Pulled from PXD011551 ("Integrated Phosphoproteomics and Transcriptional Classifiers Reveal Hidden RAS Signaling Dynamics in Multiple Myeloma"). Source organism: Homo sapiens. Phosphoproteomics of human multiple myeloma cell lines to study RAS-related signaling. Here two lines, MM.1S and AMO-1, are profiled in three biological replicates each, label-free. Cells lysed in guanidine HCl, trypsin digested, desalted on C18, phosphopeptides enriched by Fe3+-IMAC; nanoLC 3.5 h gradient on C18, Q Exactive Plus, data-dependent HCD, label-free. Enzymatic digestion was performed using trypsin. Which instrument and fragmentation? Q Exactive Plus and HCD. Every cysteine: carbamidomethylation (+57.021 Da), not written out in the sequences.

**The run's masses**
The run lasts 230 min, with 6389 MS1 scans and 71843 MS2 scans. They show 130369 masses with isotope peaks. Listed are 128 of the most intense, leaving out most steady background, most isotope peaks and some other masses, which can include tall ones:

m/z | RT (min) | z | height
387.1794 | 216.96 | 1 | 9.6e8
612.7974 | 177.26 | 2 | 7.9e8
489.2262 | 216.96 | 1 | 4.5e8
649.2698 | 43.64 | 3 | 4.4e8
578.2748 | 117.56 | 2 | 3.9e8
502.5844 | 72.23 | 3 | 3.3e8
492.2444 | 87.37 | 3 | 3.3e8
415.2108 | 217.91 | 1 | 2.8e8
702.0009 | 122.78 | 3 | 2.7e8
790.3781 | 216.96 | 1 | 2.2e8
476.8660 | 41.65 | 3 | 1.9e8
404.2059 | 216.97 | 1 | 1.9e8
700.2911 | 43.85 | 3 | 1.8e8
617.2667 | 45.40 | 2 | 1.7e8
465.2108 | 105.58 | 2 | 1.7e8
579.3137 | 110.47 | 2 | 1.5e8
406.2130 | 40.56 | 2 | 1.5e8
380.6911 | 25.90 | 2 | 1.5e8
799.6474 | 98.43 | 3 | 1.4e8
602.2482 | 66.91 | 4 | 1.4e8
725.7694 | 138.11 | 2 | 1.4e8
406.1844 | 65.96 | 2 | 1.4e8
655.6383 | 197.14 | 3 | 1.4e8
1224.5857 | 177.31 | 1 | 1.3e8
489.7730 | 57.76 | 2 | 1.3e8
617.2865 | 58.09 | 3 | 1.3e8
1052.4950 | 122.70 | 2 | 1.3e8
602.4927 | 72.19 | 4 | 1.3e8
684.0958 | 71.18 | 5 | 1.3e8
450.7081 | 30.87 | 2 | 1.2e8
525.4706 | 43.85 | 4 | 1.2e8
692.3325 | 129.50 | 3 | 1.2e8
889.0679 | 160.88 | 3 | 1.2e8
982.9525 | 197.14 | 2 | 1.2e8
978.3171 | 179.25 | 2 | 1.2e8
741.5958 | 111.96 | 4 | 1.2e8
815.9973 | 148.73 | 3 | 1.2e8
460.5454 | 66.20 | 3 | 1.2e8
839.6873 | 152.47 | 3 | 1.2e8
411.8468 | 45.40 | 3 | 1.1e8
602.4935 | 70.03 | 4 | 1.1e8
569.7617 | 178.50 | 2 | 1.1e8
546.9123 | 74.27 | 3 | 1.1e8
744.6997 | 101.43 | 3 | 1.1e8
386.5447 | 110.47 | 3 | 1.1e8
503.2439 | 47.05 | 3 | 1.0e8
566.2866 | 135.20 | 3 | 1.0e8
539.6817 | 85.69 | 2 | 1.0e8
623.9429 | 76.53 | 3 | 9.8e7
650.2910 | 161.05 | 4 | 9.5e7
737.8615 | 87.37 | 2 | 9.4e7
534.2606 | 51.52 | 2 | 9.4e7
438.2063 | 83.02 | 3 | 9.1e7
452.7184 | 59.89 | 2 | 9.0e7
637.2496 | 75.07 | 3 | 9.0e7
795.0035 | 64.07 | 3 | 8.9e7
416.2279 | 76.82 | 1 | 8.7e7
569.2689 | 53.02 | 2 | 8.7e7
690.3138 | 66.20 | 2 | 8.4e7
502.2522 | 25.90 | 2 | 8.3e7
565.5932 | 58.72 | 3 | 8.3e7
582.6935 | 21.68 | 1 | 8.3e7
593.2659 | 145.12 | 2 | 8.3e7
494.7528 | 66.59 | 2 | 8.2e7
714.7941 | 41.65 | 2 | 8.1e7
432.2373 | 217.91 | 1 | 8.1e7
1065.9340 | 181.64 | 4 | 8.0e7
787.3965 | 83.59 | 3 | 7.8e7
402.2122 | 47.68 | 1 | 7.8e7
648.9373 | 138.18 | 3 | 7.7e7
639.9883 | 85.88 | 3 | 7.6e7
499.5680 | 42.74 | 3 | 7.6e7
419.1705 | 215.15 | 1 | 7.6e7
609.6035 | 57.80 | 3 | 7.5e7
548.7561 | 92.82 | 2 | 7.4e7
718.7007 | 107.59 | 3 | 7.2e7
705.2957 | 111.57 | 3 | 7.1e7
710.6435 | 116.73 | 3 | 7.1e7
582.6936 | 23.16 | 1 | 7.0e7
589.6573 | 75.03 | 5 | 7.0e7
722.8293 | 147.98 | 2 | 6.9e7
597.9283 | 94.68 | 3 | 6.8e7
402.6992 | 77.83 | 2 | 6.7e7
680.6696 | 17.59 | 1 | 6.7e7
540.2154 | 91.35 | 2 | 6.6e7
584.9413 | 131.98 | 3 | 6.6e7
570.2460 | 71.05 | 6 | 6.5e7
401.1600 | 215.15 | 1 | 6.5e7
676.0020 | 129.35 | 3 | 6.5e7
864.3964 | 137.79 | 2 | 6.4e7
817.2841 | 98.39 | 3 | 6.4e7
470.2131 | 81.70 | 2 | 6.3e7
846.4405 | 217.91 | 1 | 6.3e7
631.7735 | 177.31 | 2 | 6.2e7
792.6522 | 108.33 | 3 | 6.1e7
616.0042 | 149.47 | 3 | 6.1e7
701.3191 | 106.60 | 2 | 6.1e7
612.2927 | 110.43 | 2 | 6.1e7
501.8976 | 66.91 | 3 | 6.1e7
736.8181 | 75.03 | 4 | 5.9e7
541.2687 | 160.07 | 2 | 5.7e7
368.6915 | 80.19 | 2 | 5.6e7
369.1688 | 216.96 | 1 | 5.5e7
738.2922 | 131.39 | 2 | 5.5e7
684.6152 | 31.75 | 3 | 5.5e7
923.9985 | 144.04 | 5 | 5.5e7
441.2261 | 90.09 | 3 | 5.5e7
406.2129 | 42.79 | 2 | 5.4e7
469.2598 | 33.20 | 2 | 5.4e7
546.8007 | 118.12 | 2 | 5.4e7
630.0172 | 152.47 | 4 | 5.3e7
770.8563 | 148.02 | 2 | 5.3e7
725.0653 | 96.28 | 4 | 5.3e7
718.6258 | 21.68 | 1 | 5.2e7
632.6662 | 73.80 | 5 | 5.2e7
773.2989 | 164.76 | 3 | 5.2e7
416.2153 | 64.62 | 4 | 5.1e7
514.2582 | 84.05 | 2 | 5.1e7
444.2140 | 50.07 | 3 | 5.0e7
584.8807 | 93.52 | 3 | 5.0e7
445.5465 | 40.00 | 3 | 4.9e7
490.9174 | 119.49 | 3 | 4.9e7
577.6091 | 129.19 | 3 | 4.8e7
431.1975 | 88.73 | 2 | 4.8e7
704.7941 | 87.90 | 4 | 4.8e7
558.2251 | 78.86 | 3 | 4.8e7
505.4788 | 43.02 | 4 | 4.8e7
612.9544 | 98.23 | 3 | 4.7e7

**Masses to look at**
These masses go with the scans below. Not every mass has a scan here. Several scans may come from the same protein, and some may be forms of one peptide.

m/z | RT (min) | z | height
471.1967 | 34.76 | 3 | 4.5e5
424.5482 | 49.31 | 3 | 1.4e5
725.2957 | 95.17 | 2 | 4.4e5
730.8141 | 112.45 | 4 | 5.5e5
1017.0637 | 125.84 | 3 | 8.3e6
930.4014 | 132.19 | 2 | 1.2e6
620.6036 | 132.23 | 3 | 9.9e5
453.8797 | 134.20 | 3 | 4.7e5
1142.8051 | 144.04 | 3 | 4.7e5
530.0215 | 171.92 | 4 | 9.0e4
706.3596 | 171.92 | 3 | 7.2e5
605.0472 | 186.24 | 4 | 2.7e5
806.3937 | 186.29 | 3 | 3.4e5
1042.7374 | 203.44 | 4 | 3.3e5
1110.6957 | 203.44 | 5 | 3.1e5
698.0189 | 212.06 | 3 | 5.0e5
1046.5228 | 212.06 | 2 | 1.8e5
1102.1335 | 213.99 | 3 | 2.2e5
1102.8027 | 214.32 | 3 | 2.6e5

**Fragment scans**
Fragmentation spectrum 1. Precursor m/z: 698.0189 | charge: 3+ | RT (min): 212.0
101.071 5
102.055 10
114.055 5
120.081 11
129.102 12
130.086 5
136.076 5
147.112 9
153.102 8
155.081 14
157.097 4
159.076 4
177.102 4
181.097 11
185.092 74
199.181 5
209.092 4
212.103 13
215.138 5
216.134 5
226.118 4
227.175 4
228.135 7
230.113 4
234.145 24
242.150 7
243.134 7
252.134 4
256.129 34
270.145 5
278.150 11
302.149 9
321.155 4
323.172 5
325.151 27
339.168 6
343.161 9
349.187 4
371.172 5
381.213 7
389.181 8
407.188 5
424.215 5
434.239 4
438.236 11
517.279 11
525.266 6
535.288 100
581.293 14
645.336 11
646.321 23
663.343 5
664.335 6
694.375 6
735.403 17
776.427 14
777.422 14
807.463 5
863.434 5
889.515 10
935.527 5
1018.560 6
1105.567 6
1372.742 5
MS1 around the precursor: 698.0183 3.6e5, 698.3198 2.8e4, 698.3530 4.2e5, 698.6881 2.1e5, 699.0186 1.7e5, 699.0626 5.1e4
Potential peptides:
  [Acetyl]-AAASVT[Phospho]PPGSLELLQPGFSK (very likely, 90%)
  [Acetyl]-AAAS[Phospho]VTPPGSLELLQPGFSK (long shot, 5%)
Fragment matches (top candidate): 147.112 y1; 234.145 y2; 381.213 y3; 438.236 y4; 535.288 y5; 663.343 y6; 776.427 y7; 889.515 y8; 1018.560 y9; 1372.742 y13; 735.403 y14^2; 114.055 b1; 185.092 b2; 256.129 b3; 343.161 b4; 129.102 y1-18; 130.086 y1-17; 216.134 y2-18; 517.279 y5-18; 645.336 y6-18; 646.321 y6-17; 323.172 y6-18^2; 325.151 b4-18; 424.215 b5-18; 525.266 b6-98; 863.434 b10-98; 157.097 a2; 228.135 a3; 155.081 internal PG; 159.076 internal AS; 199.181 internal LL-28; 212.103 internal AAS-18; 215.138 internal LE-28; 226.118 internal QP; 227.175 internal LL; 230.113 internal AAS; 242.150 internal LQ; 243.134 internal LE; 252.134 internal PPG; 302.149 internal PGF; 339.168 internal PPGS; 389.181 internal PGFS; 581.293 internal PPGSLE; 101.071 imm. Q; 102.055 imm. E; 120.081 imm. F

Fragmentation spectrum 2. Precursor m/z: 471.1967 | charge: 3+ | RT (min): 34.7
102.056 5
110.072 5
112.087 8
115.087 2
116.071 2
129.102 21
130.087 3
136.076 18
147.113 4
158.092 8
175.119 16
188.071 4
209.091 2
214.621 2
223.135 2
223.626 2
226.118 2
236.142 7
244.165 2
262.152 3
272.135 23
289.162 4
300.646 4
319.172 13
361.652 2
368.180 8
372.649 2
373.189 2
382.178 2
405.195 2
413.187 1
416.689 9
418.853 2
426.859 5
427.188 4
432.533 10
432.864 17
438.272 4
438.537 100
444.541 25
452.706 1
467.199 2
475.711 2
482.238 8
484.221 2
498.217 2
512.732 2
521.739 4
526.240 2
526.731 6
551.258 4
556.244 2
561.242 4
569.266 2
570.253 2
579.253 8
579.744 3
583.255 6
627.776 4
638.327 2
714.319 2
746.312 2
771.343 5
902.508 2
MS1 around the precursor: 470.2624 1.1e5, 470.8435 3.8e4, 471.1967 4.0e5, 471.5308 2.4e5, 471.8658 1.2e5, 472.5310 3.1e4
Potential peptides:
  RDRDGYS[Phospho]YGSR (near certain, 99%)
Fragment matches: 175.119 y1; 262.152 y2; 319.172 y3; 482.238 y4; 272.135 b2; 214.621 b3^2; 300.646 b5^2; 382.178 b6^2; 158.092 y1-17; 551.258 y5-98; 714.319 y6-98; 771.343 y7-98; 521.739 y9-98^2; 579.253 y10-98^2; 526.240 b4-17; 583.255 b5-17; 416.689 b7-98^2; 498.217 b8-98^2; 526.731 b9-98^2; 438.537 prec-98^3; 112.087 imm. R-17; 136.076 imm. Y

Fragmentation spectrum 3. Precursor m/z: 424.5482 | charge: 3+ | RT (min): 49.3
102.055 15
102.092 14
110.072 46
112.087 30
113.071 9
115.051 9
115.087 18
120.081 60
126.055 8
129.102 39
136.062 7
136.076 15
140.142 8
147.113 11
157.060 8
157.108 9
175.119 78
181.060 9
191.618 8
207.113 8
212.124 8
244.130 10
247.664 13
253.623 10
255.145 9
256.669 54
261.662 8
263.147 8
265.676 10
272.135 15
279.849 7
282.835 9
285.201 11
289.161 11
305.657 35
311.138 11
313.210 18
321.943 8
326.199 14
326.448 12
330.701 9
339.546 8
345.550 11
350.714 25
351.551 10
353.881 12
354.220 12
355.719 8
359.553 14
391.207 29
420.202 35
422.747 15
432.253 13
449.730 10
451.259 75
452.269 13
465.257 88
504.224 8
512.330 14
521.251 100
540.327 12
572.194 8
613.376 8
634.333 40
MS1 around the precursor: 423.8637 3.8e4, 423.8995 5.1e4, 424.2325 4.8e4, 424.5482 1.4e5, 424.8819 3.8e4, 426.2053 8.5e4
Potential peptides:
  RKS[Phospho]SVLTMNR (toss-up, 60%)
  RKSS[Phospho]VLTMNR (toss-up, 40%)
Fragment matches (top candidate): 175.119 y1; 289.161 y2; 420.202 y3; 521.251 y4; 634.333 y5; 285.201 b2; 157.108 y1-18; 272.135 y2-17; 504.224 y4-17; 354.220 b3-98; 540.327 b5-98; 311.138 b5-17^2; 112.087 imm. R-17

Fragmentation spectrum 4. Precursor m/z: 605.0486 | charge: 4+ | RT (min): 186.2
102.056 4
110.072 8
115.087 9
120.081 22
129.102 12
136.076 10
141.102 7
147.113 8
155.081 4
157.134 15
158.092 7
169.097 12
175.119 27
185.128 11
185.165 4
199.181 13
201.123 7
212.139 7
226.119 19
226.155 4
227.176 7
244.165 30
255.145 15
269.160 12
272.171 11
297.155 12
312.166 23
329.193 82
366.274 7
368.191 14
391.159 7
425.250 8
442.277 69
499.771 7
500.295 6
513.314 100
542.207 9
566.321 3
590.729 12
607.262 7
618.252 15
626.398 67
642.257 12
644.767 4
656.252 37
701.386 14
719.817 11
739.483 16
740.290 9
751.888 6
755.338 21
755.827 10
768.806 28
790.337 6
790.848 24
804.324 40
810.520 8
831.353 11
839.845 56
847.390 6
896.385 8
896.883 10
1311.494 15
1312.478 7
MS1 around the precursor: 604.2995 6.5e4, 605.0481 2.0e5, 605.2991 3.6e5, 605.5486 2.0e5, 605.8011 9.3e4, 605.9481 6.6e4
Potential peptides:
  FGGEPHHS[Phospho]PGPMPAGAALLALGPR (near certain, 99%)
Fragment matches: 175.119 y1; 272.171 y2; 329.193 y3; 442.277 y4; 513.314 y5; 626.398 y6; 739.483 y7; 810.520 y8; 391.159 b4; 542.207 b10^2; 590.729 b11^2; 1311.494 b12; 656.252 b12^2; 740.290 b14^2; 768.806 b15^2; 804.324 b16^2; 839.845 b17^2; 896.385 b18^2; 158.092 y1-17; 255.145 y2-17; 312.166 y3-17; 425.250 y4-17; 607.262 b6-18; 831.353 b8-98; 719.817 b15-98^2; 755.338 b16-98^2; 790.848 b17-98^2; 847.390 b18-98^2; 141.102 internal PA-28; 155.081 internal PG; 157.134 internal AL-28; 169.097 internal PA; 185.128 internal AL; 199.181 internal LL-28; 226.119 internal PAG; 227.176 internal LL; 297.155 internal PAGA; 368.191 internal PAGAA; 102.056 imm. E; 110.072 imm. H; 120.081 imm. F; 896.883 b18^2 isotope

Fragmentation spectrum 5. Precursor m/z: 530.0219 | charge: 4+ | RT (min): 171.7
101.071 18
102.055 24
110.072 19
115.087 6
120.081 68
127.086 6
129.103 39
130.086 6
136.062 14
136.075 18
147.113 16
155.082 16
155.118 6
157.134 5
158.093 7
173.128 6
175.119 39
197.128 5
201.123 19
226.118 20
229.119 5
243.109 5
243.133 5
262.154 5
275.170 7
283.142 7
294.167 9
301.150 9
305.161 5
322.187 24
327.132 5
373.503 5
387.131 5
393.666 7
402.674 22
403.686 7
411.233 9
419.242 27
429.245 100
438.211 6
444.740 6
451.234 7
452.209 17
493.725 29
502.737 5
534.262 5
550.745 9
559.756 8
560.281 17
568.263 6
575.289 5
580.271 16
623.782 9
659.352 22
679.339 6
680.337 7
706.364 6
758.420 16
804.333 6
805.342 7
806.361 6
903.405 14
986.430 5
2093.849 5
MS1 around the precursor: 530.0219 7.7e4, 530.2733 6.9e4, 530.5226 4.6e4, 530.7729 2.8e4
Potential peptides:
  RHT[Phospho]LSEVTNQLVVMPGAGK (toss-up, 55%)
  RHTLS[Phospho]EVTNQLVVMPGAGK (toss-up, 45%)
Fragment matches (top candidate): 147.113 y1; 275.170 y3; 429.245 y5; 560.281 y6; 659.352 y7; 758.420 y8; 294.167 b2; 804.333 b6; 402.674 b6^2; 903.405 b7; 452.209 b7^2; 502.737 b8^2; 559.756 b9^2; 373.503 b9^3; 623.782 b10^2; 129.103 y1-18; 130.086 y1-17; 706.364 b6-98; 393.666 b6-18^2; 986.430 b8-18; 493.725 b8-18^2; 550.745 b9-18^2; 127.086 internal PG-28; 155.082 internal PG; 173.128 internal LS-28; 201.123 internal LS; 226.118 internal PGA; 229.119 internal EV; 243.109 internal NQ; 283.142 internal PGAG; 101.071 imm. Q; 102.055 imm. E; 110.072 imm. H

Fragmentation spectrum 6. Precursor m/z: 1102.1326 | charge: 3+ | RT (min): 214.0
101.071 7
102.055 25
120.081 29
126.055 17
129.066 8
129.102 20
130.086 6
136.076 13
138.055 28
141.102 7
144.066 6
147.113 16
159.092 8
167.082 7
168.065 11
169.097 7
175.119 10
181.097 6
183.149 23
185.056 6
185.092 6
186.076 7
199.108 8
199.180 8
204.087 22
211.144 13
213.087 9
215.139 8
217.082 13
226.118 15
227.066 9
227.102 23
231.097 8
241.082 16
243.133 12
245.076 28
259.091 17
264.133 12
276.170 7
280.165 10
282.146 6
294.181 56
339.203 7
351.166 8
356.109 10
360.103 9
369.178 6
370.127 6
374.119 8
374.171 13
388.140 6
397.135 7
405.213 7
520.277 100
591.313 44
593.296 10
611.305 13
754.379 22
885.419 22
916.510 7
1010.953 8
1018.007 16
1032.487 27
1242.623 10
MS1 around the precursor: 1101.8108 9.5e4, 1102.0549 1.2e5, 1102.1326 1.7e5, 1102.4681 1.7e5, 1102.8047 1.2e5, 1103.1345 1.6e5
Potential peptides:
  LES[Phospho]PTTPLLDDMDGSQDS[Phospho]PIFMYAPEFK (long shot, 30%)
  LESPTT[Phospho]PLLDDMDGSQDS[Phospho]PIFMYAPEFK (long shot, 25%)
  LESPTTPLLDDMDGS[Phospho]QDS[Phospho]PIFMYAPEFK (long shot, 10%)
  LESPT[Phospho]TPLLDDMDGSQDS[Phospho]PIFMYAPEFK (long shot, 5%)
  other (long shot, 30%)
Fragment matches (top candidate): 147.113 y1; 294.181 y2; 520.277 y4; 591.313 y5; 754.379 y6; 885.419 y7; 1242.623 y10; 243.133 b2; 129.102 y1-18; 130.086 y1-17; 276.170 y2-18; 405.213 y3-18; 369.178 y6-17^2; 611.305 b6-98; 215.139 a2; 141.102 internal AP-28; 169.097 internal AP; 181.097 internal PT-18; 183.149 internal PL-28; 199.108 internal PT; 211.144 internal PL; 227.102 internal PE; 374.171 internal PEF; 101.071 imm. Q; 102.055 imm. E; 120.081 imm. F; 136.076 imm. Y

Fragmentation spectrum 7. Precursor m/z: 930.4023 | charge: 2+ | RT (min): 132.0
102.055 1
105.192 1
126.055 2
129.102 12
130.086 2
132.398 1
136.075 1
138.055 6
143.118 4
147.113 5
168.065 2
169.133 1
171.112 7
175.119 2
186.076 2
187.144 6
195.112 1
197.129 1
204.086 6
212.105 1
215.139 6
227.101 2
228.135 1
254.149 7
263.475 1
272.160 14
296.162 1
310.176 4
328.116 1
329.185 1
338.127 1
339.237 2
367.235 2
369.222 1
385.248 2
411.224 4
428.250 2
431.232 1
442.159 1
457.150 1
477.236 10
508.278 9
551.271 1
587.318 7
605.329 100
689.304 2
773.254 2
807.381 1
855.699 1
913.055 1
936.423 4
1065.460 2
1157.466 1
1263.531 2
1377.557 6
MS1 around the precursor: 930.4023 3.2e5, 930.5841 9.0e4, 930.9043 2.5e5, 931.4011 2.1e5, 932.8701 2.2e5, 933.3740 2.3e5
Potential peptides:
  VATLNS[Phospho]EEESDPPTYK (near certain, 99%)
Fragment matches: 147.113 y1; 310.176 y2; 411.224 y3; 508.278 y4; 605.329 y5; 807.381 y7; 936.423 y8; 171.112 b2; 272.160 b3; 385.248 b4; 129.102 y1-18; 130.086 y1-17; 587.318 y5-18; 1263.531 y11-98; 254.149 b3-18; 367.235 b4-18; 143.118 a2; 187.144 internal TL-28; 195.112 internal PP; 197.129 internal TL-18; 215.139 internal TL; 228.135 internal LN; 296.162 internal PPT; 102.055 imm. E; 136.075 imm. Y

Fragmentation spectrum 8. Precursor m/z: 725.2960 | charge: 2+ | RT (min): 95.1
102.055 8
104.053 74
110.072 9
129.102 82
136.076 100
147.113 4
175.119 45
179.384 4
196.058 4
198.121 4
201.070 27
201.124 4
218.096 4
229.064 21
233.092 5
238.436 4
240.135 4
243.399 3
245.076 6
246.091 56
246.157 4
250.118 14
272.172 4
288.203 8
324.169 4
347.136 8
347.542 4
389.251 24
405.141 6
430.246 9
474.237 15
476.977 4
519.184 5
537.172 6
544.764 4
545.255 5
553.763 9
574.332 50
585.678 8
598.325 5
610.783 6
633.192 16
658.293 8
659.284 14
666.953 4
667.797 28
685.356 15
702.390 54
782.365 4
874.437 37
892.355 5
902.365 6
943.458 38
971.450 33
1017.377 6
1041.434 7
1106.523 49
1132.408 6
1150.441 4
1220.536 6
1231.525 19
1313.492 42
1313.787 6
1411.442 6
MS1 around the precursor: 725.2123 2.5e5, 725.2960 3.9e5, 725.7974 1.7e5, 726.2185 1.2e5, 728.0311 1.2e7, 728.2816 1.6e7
Potential peptides:
  MNYS[Phospho]GDQGQTIR (near certain, 99%)
Fragment matches: 175.119 y1; 288.203 y2; 389.251 y3; 574.332 y5; 702.390 y6; 874.437 y8; 1041.434 y9; 246.091 b2; 685.356 y6-17; 943.458 y9-98; 1106.523 y10-98; 553.763 y10-98^2; 610.783 y11-98^2; 229.064 b2-17; 218.096 a2; 104.053 imm. M; 136.076 imm. Y

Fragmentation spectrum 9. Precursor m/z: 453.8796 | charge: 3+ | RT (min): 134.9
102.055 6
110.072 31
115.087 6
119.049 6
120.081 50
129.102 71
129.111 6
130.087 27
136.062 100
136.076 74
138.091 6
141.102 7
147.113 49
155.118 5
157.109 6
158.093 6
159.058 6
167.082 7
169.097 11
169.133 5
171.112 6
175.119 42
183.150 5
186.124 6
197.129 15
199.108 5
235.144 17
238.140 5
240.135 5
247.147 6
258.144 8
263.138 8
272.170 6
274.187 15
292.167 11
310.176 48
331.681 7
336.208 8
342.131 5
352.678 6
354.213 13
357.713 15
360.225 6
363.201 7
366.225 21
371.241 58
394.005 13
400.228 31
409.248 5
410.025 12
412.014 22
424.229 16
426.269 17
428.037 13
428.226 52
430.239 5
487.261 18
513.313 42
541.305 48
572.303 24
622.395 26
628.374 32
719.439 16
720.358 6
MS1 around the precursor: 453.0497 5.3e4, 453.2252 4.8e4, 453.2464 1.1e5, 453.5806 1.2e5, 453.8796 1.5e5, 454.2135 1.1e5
Potential peptides:
  KESYS[Phospho]IYVYK (toss-up, 40%)
  KESY[Phospho]SIYVYK (toss-up, 40%)
  KES[Phospho]YSIYVYK (long shot, 15%)
Fragment matches (top candidate): 147.113 y1; 310.176 y2; 409.248 y3; 572.303 y4; 258.144 b2; 129.102 y1-18; 130.087 y1-17; 292.167 y2-18; 240.135 b2-18; 102.055 imm. E; 136.076 imm. Y

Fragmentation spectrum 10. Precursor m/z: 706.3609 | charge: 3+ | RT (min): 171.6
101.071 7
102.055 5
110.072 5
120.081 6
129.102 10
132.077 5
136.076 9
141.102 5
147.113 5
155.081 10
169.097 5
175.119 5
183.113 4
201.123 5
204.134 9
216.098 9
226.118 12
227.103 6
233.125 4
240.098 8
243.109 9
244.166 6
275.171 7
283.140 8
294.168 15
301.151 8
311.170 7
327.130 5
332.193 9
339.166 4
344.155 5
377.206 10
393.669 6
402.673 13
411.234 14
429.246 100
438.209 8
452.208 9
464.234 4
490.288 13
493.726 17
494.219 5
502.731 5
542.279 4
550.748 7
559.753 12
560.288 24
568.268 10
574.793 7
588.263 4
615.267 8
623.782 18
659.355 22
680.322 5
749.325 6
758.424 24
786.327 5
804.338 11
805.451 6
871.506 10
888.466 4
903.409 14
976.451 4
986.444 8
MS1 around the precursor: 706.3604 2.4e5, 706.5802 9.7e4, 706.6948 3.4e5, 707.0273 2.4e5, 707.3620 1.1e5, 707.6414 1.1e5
Potential peptides:
  RHT[Phospho]LSEVTNQLVVMPGAGK (very likely, 95%)
Fragment matches: 147.113 y1; 204.134 y2; 275.171 y3; 332.193 y4; 429.246 y5; 560.288 y6; 659.355 y7; 758.424 y8; 871.506 y9; 294.168 b2; 588.263 b4; 804.338 b6; 402.673 b6^2; 903.409 b7; 452.208 b7^2; 502.731 b8^2; 559.753 b9^2; 623.782 b10^2; 680.322 b11^2; 129.102 y1-18; 377.206 b3-98; 490.288 b4-98; 786.327 b6-18; 393.669 b6-18^2; 986.444 b8-18; 493.726 b8-18^2; 494.219 b8-17^2; 550.748 b9-18^2; 574.793 b10-98^2; 615.267 b10-17^2; 155.081 internal PG; 183.113 internal LS-18; 201.123 internal LS; 216.098 internal TN; 226.118 internal PGA; 243.109 internal NQ; 283.140 internal PGAG; 344.155 internal TNQ; 101.071 imm. Q; 102.055 imm. E; 110.072 imm. H

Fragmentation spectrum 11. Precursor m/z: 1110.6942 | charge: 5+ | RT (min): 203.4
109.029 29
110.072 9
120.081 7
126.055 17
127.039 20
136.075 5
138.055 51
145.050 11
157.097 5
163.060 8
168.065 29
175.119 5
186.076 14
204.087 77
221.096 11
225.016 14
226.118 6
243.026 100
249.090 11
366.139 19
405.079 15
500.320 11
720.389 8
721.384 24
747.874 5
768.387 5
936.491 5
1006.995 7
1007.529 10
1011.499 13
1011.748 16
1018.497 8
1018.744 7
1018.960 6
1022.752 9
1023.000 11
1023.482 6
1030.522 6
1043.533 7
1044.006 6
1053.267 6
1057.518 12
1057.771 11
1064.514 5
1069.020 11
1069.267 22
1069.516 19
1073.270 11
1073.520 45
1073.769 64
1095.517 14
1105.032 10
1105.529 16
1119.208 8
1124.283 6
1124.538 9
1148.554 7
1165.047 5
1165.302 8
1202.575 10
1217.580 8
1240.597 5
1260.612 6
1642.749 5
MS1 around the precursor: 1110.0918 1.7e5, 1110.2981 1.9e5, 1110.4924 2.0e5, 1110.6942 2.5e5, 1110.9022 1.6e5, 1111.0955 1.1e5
Potential peptides: unassigned

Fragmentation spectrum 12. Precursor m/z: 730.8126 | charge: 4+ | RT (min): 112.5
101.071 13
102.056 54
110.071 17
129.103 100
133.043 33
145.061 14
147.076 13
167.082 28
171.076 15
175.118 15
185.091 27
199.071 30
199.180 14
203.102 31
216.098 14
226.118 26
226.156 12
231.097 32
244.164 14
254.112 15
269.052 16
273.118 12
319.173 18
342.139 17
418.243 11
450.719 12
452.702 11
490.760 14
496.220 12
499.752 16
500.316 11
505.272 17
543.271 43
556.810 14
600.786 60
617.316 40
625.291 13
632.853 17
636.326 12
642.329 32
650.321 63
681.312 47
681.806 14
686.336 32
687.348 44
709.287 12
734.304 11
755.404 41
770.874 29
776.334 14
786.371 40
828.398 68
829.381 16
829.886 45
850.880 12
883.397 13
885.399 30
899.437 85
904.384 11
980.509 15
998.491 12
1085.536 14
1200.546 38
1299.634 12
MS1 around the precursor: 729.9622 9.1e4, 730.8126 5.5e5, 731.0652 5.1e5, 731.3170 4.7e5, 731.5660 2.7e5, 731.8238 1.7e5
Potential peptides:
  TS[Phospho]PADHGGSVGSESGGSAVDSVAGEHSVSGR (likely, 80%)
  TSPADHGGS[Phospho]VGSESGGSAVDSVAGEHSVSGR (long shot, 5%)
  other (long shot, 15%)
Fragment matches (top candidate): 175.118 y1; 319.173 y3; 418.243 y4; 505.272 y5; 642.329 y6; 828.398 y8; 899.437 y9; 998.491 y10; 499.752 y10^2; 1085.536 y11; 543.271 y11^2; 1200.546 y12; 600.786 y12^2; 1299.634 y13; 650.321 y13^2; 786.371 y17^2; 829.886 y18^2; 269.052 b2; 980.509 y10-18; 885.399 y19-18^2; 171.076 b2-98; 145.061 internal GS; 216.098 internal GSA; 273.118 internal GGSA; 102.056 imm. E; 110.071 imm. H

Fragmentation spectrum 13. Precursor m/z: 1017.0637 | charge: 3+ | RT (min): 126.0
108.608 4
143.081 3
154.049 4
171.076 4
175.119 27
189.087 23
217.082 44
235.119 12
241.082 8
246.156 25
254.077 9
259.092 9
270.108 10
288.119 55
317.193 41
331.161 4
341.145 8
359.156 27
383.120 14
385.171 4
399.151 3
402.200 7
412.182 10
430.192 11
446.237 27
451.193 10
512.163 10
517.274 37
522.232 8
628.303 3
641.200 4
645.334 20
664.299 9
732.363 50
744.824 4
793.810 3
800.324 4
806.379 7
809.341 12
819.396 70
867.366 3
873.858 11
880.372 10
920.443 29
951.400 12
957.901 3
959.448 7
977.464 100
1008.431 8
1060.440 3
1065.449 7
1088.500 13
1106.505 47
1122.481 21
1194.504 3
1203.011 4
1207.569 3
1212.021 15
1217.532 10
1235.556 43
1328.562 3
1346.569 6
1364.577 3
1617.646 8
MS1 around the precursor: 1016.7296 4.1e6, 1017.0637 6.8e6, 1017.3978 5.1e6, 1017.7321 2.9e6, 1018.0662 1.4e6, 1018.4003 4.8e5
Potential peptides: no peptide assigned

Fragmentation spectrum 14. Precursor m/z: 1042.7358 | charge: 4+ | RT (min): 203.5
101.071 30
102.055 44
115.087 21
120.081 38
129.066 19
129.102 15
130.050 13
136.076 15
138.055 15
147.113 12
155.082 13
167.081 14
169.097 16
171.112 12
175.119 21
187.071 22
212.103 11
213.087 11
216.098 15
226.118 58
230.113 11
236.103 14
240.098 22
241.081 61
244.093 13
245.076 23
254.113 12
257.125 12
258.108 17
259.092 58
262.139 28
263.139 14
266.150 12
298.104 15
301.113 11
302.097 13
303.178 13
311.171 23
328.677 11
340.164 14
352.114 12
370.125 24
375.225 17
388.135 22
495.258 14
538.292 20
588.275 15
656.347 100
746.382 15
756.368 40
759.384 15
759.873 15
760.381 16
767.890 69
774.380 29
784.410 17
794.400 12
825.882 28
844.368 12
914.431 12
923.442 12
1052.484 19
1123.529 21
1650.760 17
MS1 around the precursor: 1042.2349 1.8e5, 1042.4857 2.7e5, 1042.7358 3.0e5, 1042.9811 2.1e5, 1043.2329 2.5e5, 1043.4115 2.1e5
Potential peptides:
  TPQNFSVPS[Phospho]PGPLNTPVNPSSVMSPAGSSQAEEQQYLDK as its M+2 isotope (toss-up, 45%)
  TPQNFSVPSPGPLNT[Phospho]PVNPSSVMSPAGSSQAEEQQYLDK as its M+2 isotope (long shot, 20%)
  TQPNFSVPS[Phospho]PGPLNTPVNPSSVMSPAGSSQAEEQQYLDK as its M+2 isotope (long shot, 20%)
  other (long shot, 15%)
Fragment matches (top candidate): 147.113 y1; 262.139 y2; 375.225 y3; 538.292 y4; 794.400 y6; 923.442 y7; 1052.484 y8; 1123.529 y9; 1650.760 y15; 825.882 y15^2; 588.275 b5; 774.380 b7; 129.102 y1-18; 756.368 b7-18; 171.112 a2; 746.382 a7; 216.098 internal AGS; 226.118 internal PAG; 311.171 internal PVN; 340.164 internal PQN; 495.258 internal PVNPS; 101.071 imm. Q; 102.055 imm. E; 120.081 imm. F; 136.076 imm. Y

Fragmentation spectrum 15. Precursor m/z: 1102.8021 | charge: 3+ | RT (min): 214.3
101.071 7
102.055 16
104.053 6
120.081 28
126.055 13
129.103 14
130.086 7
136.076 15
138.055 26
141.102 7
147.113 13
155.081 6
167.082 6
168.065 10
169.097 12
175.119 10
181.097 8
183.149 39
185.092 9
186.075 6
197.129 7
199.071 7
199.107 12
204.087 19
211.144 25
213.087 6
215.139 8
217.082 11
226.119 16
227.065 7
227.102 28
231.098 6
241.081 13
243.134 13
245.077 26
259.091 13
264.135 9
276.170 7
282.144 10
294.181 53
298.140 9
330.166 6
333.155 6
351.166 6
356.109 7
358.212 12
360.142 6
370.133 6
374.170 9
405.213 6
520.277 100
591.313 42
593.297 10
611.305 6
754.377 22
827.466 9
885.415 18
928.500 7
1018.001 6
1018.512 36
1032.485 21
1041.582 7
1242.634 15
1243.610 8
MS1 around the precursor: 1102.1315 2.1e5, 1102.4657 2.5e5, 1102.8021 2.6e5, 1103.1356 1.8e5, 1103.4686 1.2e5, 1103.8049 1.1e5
Potential peptides:
  LESPTT[Phospho]PLLDDMDGSQDS[Phospho]PIFMYAPEFK as its M+2 isotope (toss-up, 45%)
  LESPTTPLLDDMDGS[Phospho]QDS[Phospho]PIFMYAPEFK as its M+2 isotope (long shot, 15%)
  LESPT[Phospho]TPLLDDMDGSQDS[Phospho]PIFMYAPEFK as its M+2 isotope (long shot, 15%)
  LESPTT[Phospho]PLLDDMDGS[Phospho]QDSPIFMYAPEFK as its M+2 isotope (long shot, 5%)
  other (long shot, 20%)
Fragment matches (top candidate): 147.113 y1; 294.181 y2; 520.277 y4; 591.313 y5; 754.377 y6; 885.415 y7; 1242.634 y10; 243.134 b2; 330.166 b3; 129.103 y1-18; 130.086 y1-17; 276.170 y2-18; 405.213 y3-18; 611.305 b6-98; 215.139 a2; 141.102 internal AP-28; 167.082 internal SP-18; 169.097 internal AP; 181.097 internal PT-18; 183.149 internal PL-28; 185.092 internal SP; 199.071 internal ES-18; 199.107 internal PT; 211.144 internal PL; 217.082 internal ES; 227.102 internal PE; 298.140 internal APE; 358.212 internal PIF; 374.170 internal PEF; 101.071 imm. Q; 102.055 imm. E; 104.053 imm. M; 120.081 imm. F; 136.076 imm. Y

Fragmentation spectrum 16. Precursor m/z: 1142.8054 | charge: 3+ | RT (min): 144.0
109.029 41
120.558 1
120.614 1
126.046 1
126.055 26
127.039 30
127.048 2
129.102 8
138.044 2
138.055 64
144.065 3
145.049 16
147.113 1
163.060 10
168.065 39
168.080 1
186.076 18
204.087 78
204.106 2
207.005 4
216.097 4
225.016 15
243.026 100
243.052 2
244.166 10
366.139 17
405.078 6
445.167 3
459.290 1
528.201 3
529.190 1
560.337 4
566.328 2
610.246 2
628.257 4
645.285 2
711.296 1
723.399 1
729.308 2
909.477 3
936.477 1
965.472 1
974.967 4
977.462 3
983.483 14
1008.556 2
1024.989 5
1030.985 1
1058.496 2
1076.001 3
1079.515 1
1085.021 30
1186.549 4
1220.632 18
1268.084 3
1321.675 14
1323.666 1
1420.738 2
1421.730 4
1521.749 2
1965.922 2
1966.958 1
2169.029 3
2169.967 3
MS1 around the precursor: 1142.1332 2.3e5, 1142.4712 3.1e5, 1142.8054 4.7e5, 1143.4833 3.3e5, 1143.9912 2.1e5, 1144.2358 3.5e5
Potential peptides: unknown

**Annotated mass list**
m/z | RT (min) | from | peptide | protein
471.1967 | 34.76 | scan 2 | RDRDGYS[Phospho]YGSR | SRSF6
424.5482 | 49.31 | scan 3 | RKS[Phospho]SVLTMNR (site uncertain) | ORC1
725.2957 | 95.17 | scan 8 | MNYS[Phospho]GDQGQTIR | UBR4
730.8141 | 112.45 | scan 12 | TS[Phospho]PADHGGSVGSESGGSAVDSVAGEHSVSGR (site uncertain) | UBR4
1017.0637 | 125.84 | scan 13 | unlabelled | -
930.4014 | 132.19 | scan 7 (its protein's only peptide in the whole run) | VATLNS[Phospho]EEESDPPTYK | HDLBP (rests on one peptide)
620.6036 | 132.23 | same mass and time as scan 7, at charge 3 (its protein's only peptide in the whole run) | VATLNS[Phospho]EEESDPPTYK | HDLBP (rests on one peptide)
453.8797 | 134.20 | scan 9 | KESYS[Phospho]IYVYK (site uncertain) | H2BC11 (or a close relative)
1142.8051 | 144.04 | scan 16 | unlabelled | -
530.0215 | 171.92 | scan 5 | RHT[Phospho]LSEVTNQLVVMPGAGK (site uncertain) | SIK2
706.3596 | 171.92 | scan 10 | RHT[Phospho]LSEVTNQLVVMPGAGK | SIK2
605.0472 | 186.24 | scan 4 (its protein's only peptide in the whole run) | FGGEPHHS[Phospho]PGPMPAGAALLALGPR | ZNF296 (rests on one peptide)
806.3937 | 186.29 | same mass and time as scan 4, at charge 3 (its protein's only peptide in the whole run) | FGGEPHHS[Phospho]PGPMPAGAALLALGPR | ZNF296 (rests on one peptide)
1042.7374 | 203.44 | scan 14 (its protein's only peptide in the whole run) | TPQNFSVPS[Phospho]PGPLNTPVNPSSVMSPAGSSQAEEQQYLDK as its M+2 isotope (only a guess) | MED15, if the peptide is right (rests on one peptide)
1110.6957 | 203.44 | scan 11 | unlabelled | -
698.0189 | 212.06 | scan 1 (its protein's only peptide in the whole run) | [Acetyl]-AAASVT[Phospho]PPGSLELLQPGFSK (site uncertain) | TRAF2 (rests on one peptide)
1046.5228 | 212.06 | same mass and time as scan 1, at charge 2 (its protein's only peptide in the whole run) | [Acetyl]-AAASVT[Phospho]PPGSLELLQPGFSK (site uncertain) | TRAF2 (rests on one peptide)
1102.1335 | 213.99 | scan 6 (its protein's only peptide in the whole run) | LES[Phospho]PTTPLLDDMDGSQDS[Phospho]PIFMYAPEFK (only a guess) | TXNIP, if the peptide is right (rests on one peptide)
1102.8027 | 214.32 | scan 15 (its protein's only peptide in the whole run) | LESPTT[Phospho]PLLDDMDGSQDS[Phospho]PIFMYAPEFK as its M+2 isotope (only a guess) | TXNIP, if the peptide is right (rests on one peptide)

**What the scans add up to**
- Scans 8 and 12: 2 peptides of E3 ubiquitin-protein ligase UBR4 (UBR4, Q5T4S7). These scans cover residues 1875-1886 and 2884-2914 of its 5183 residues.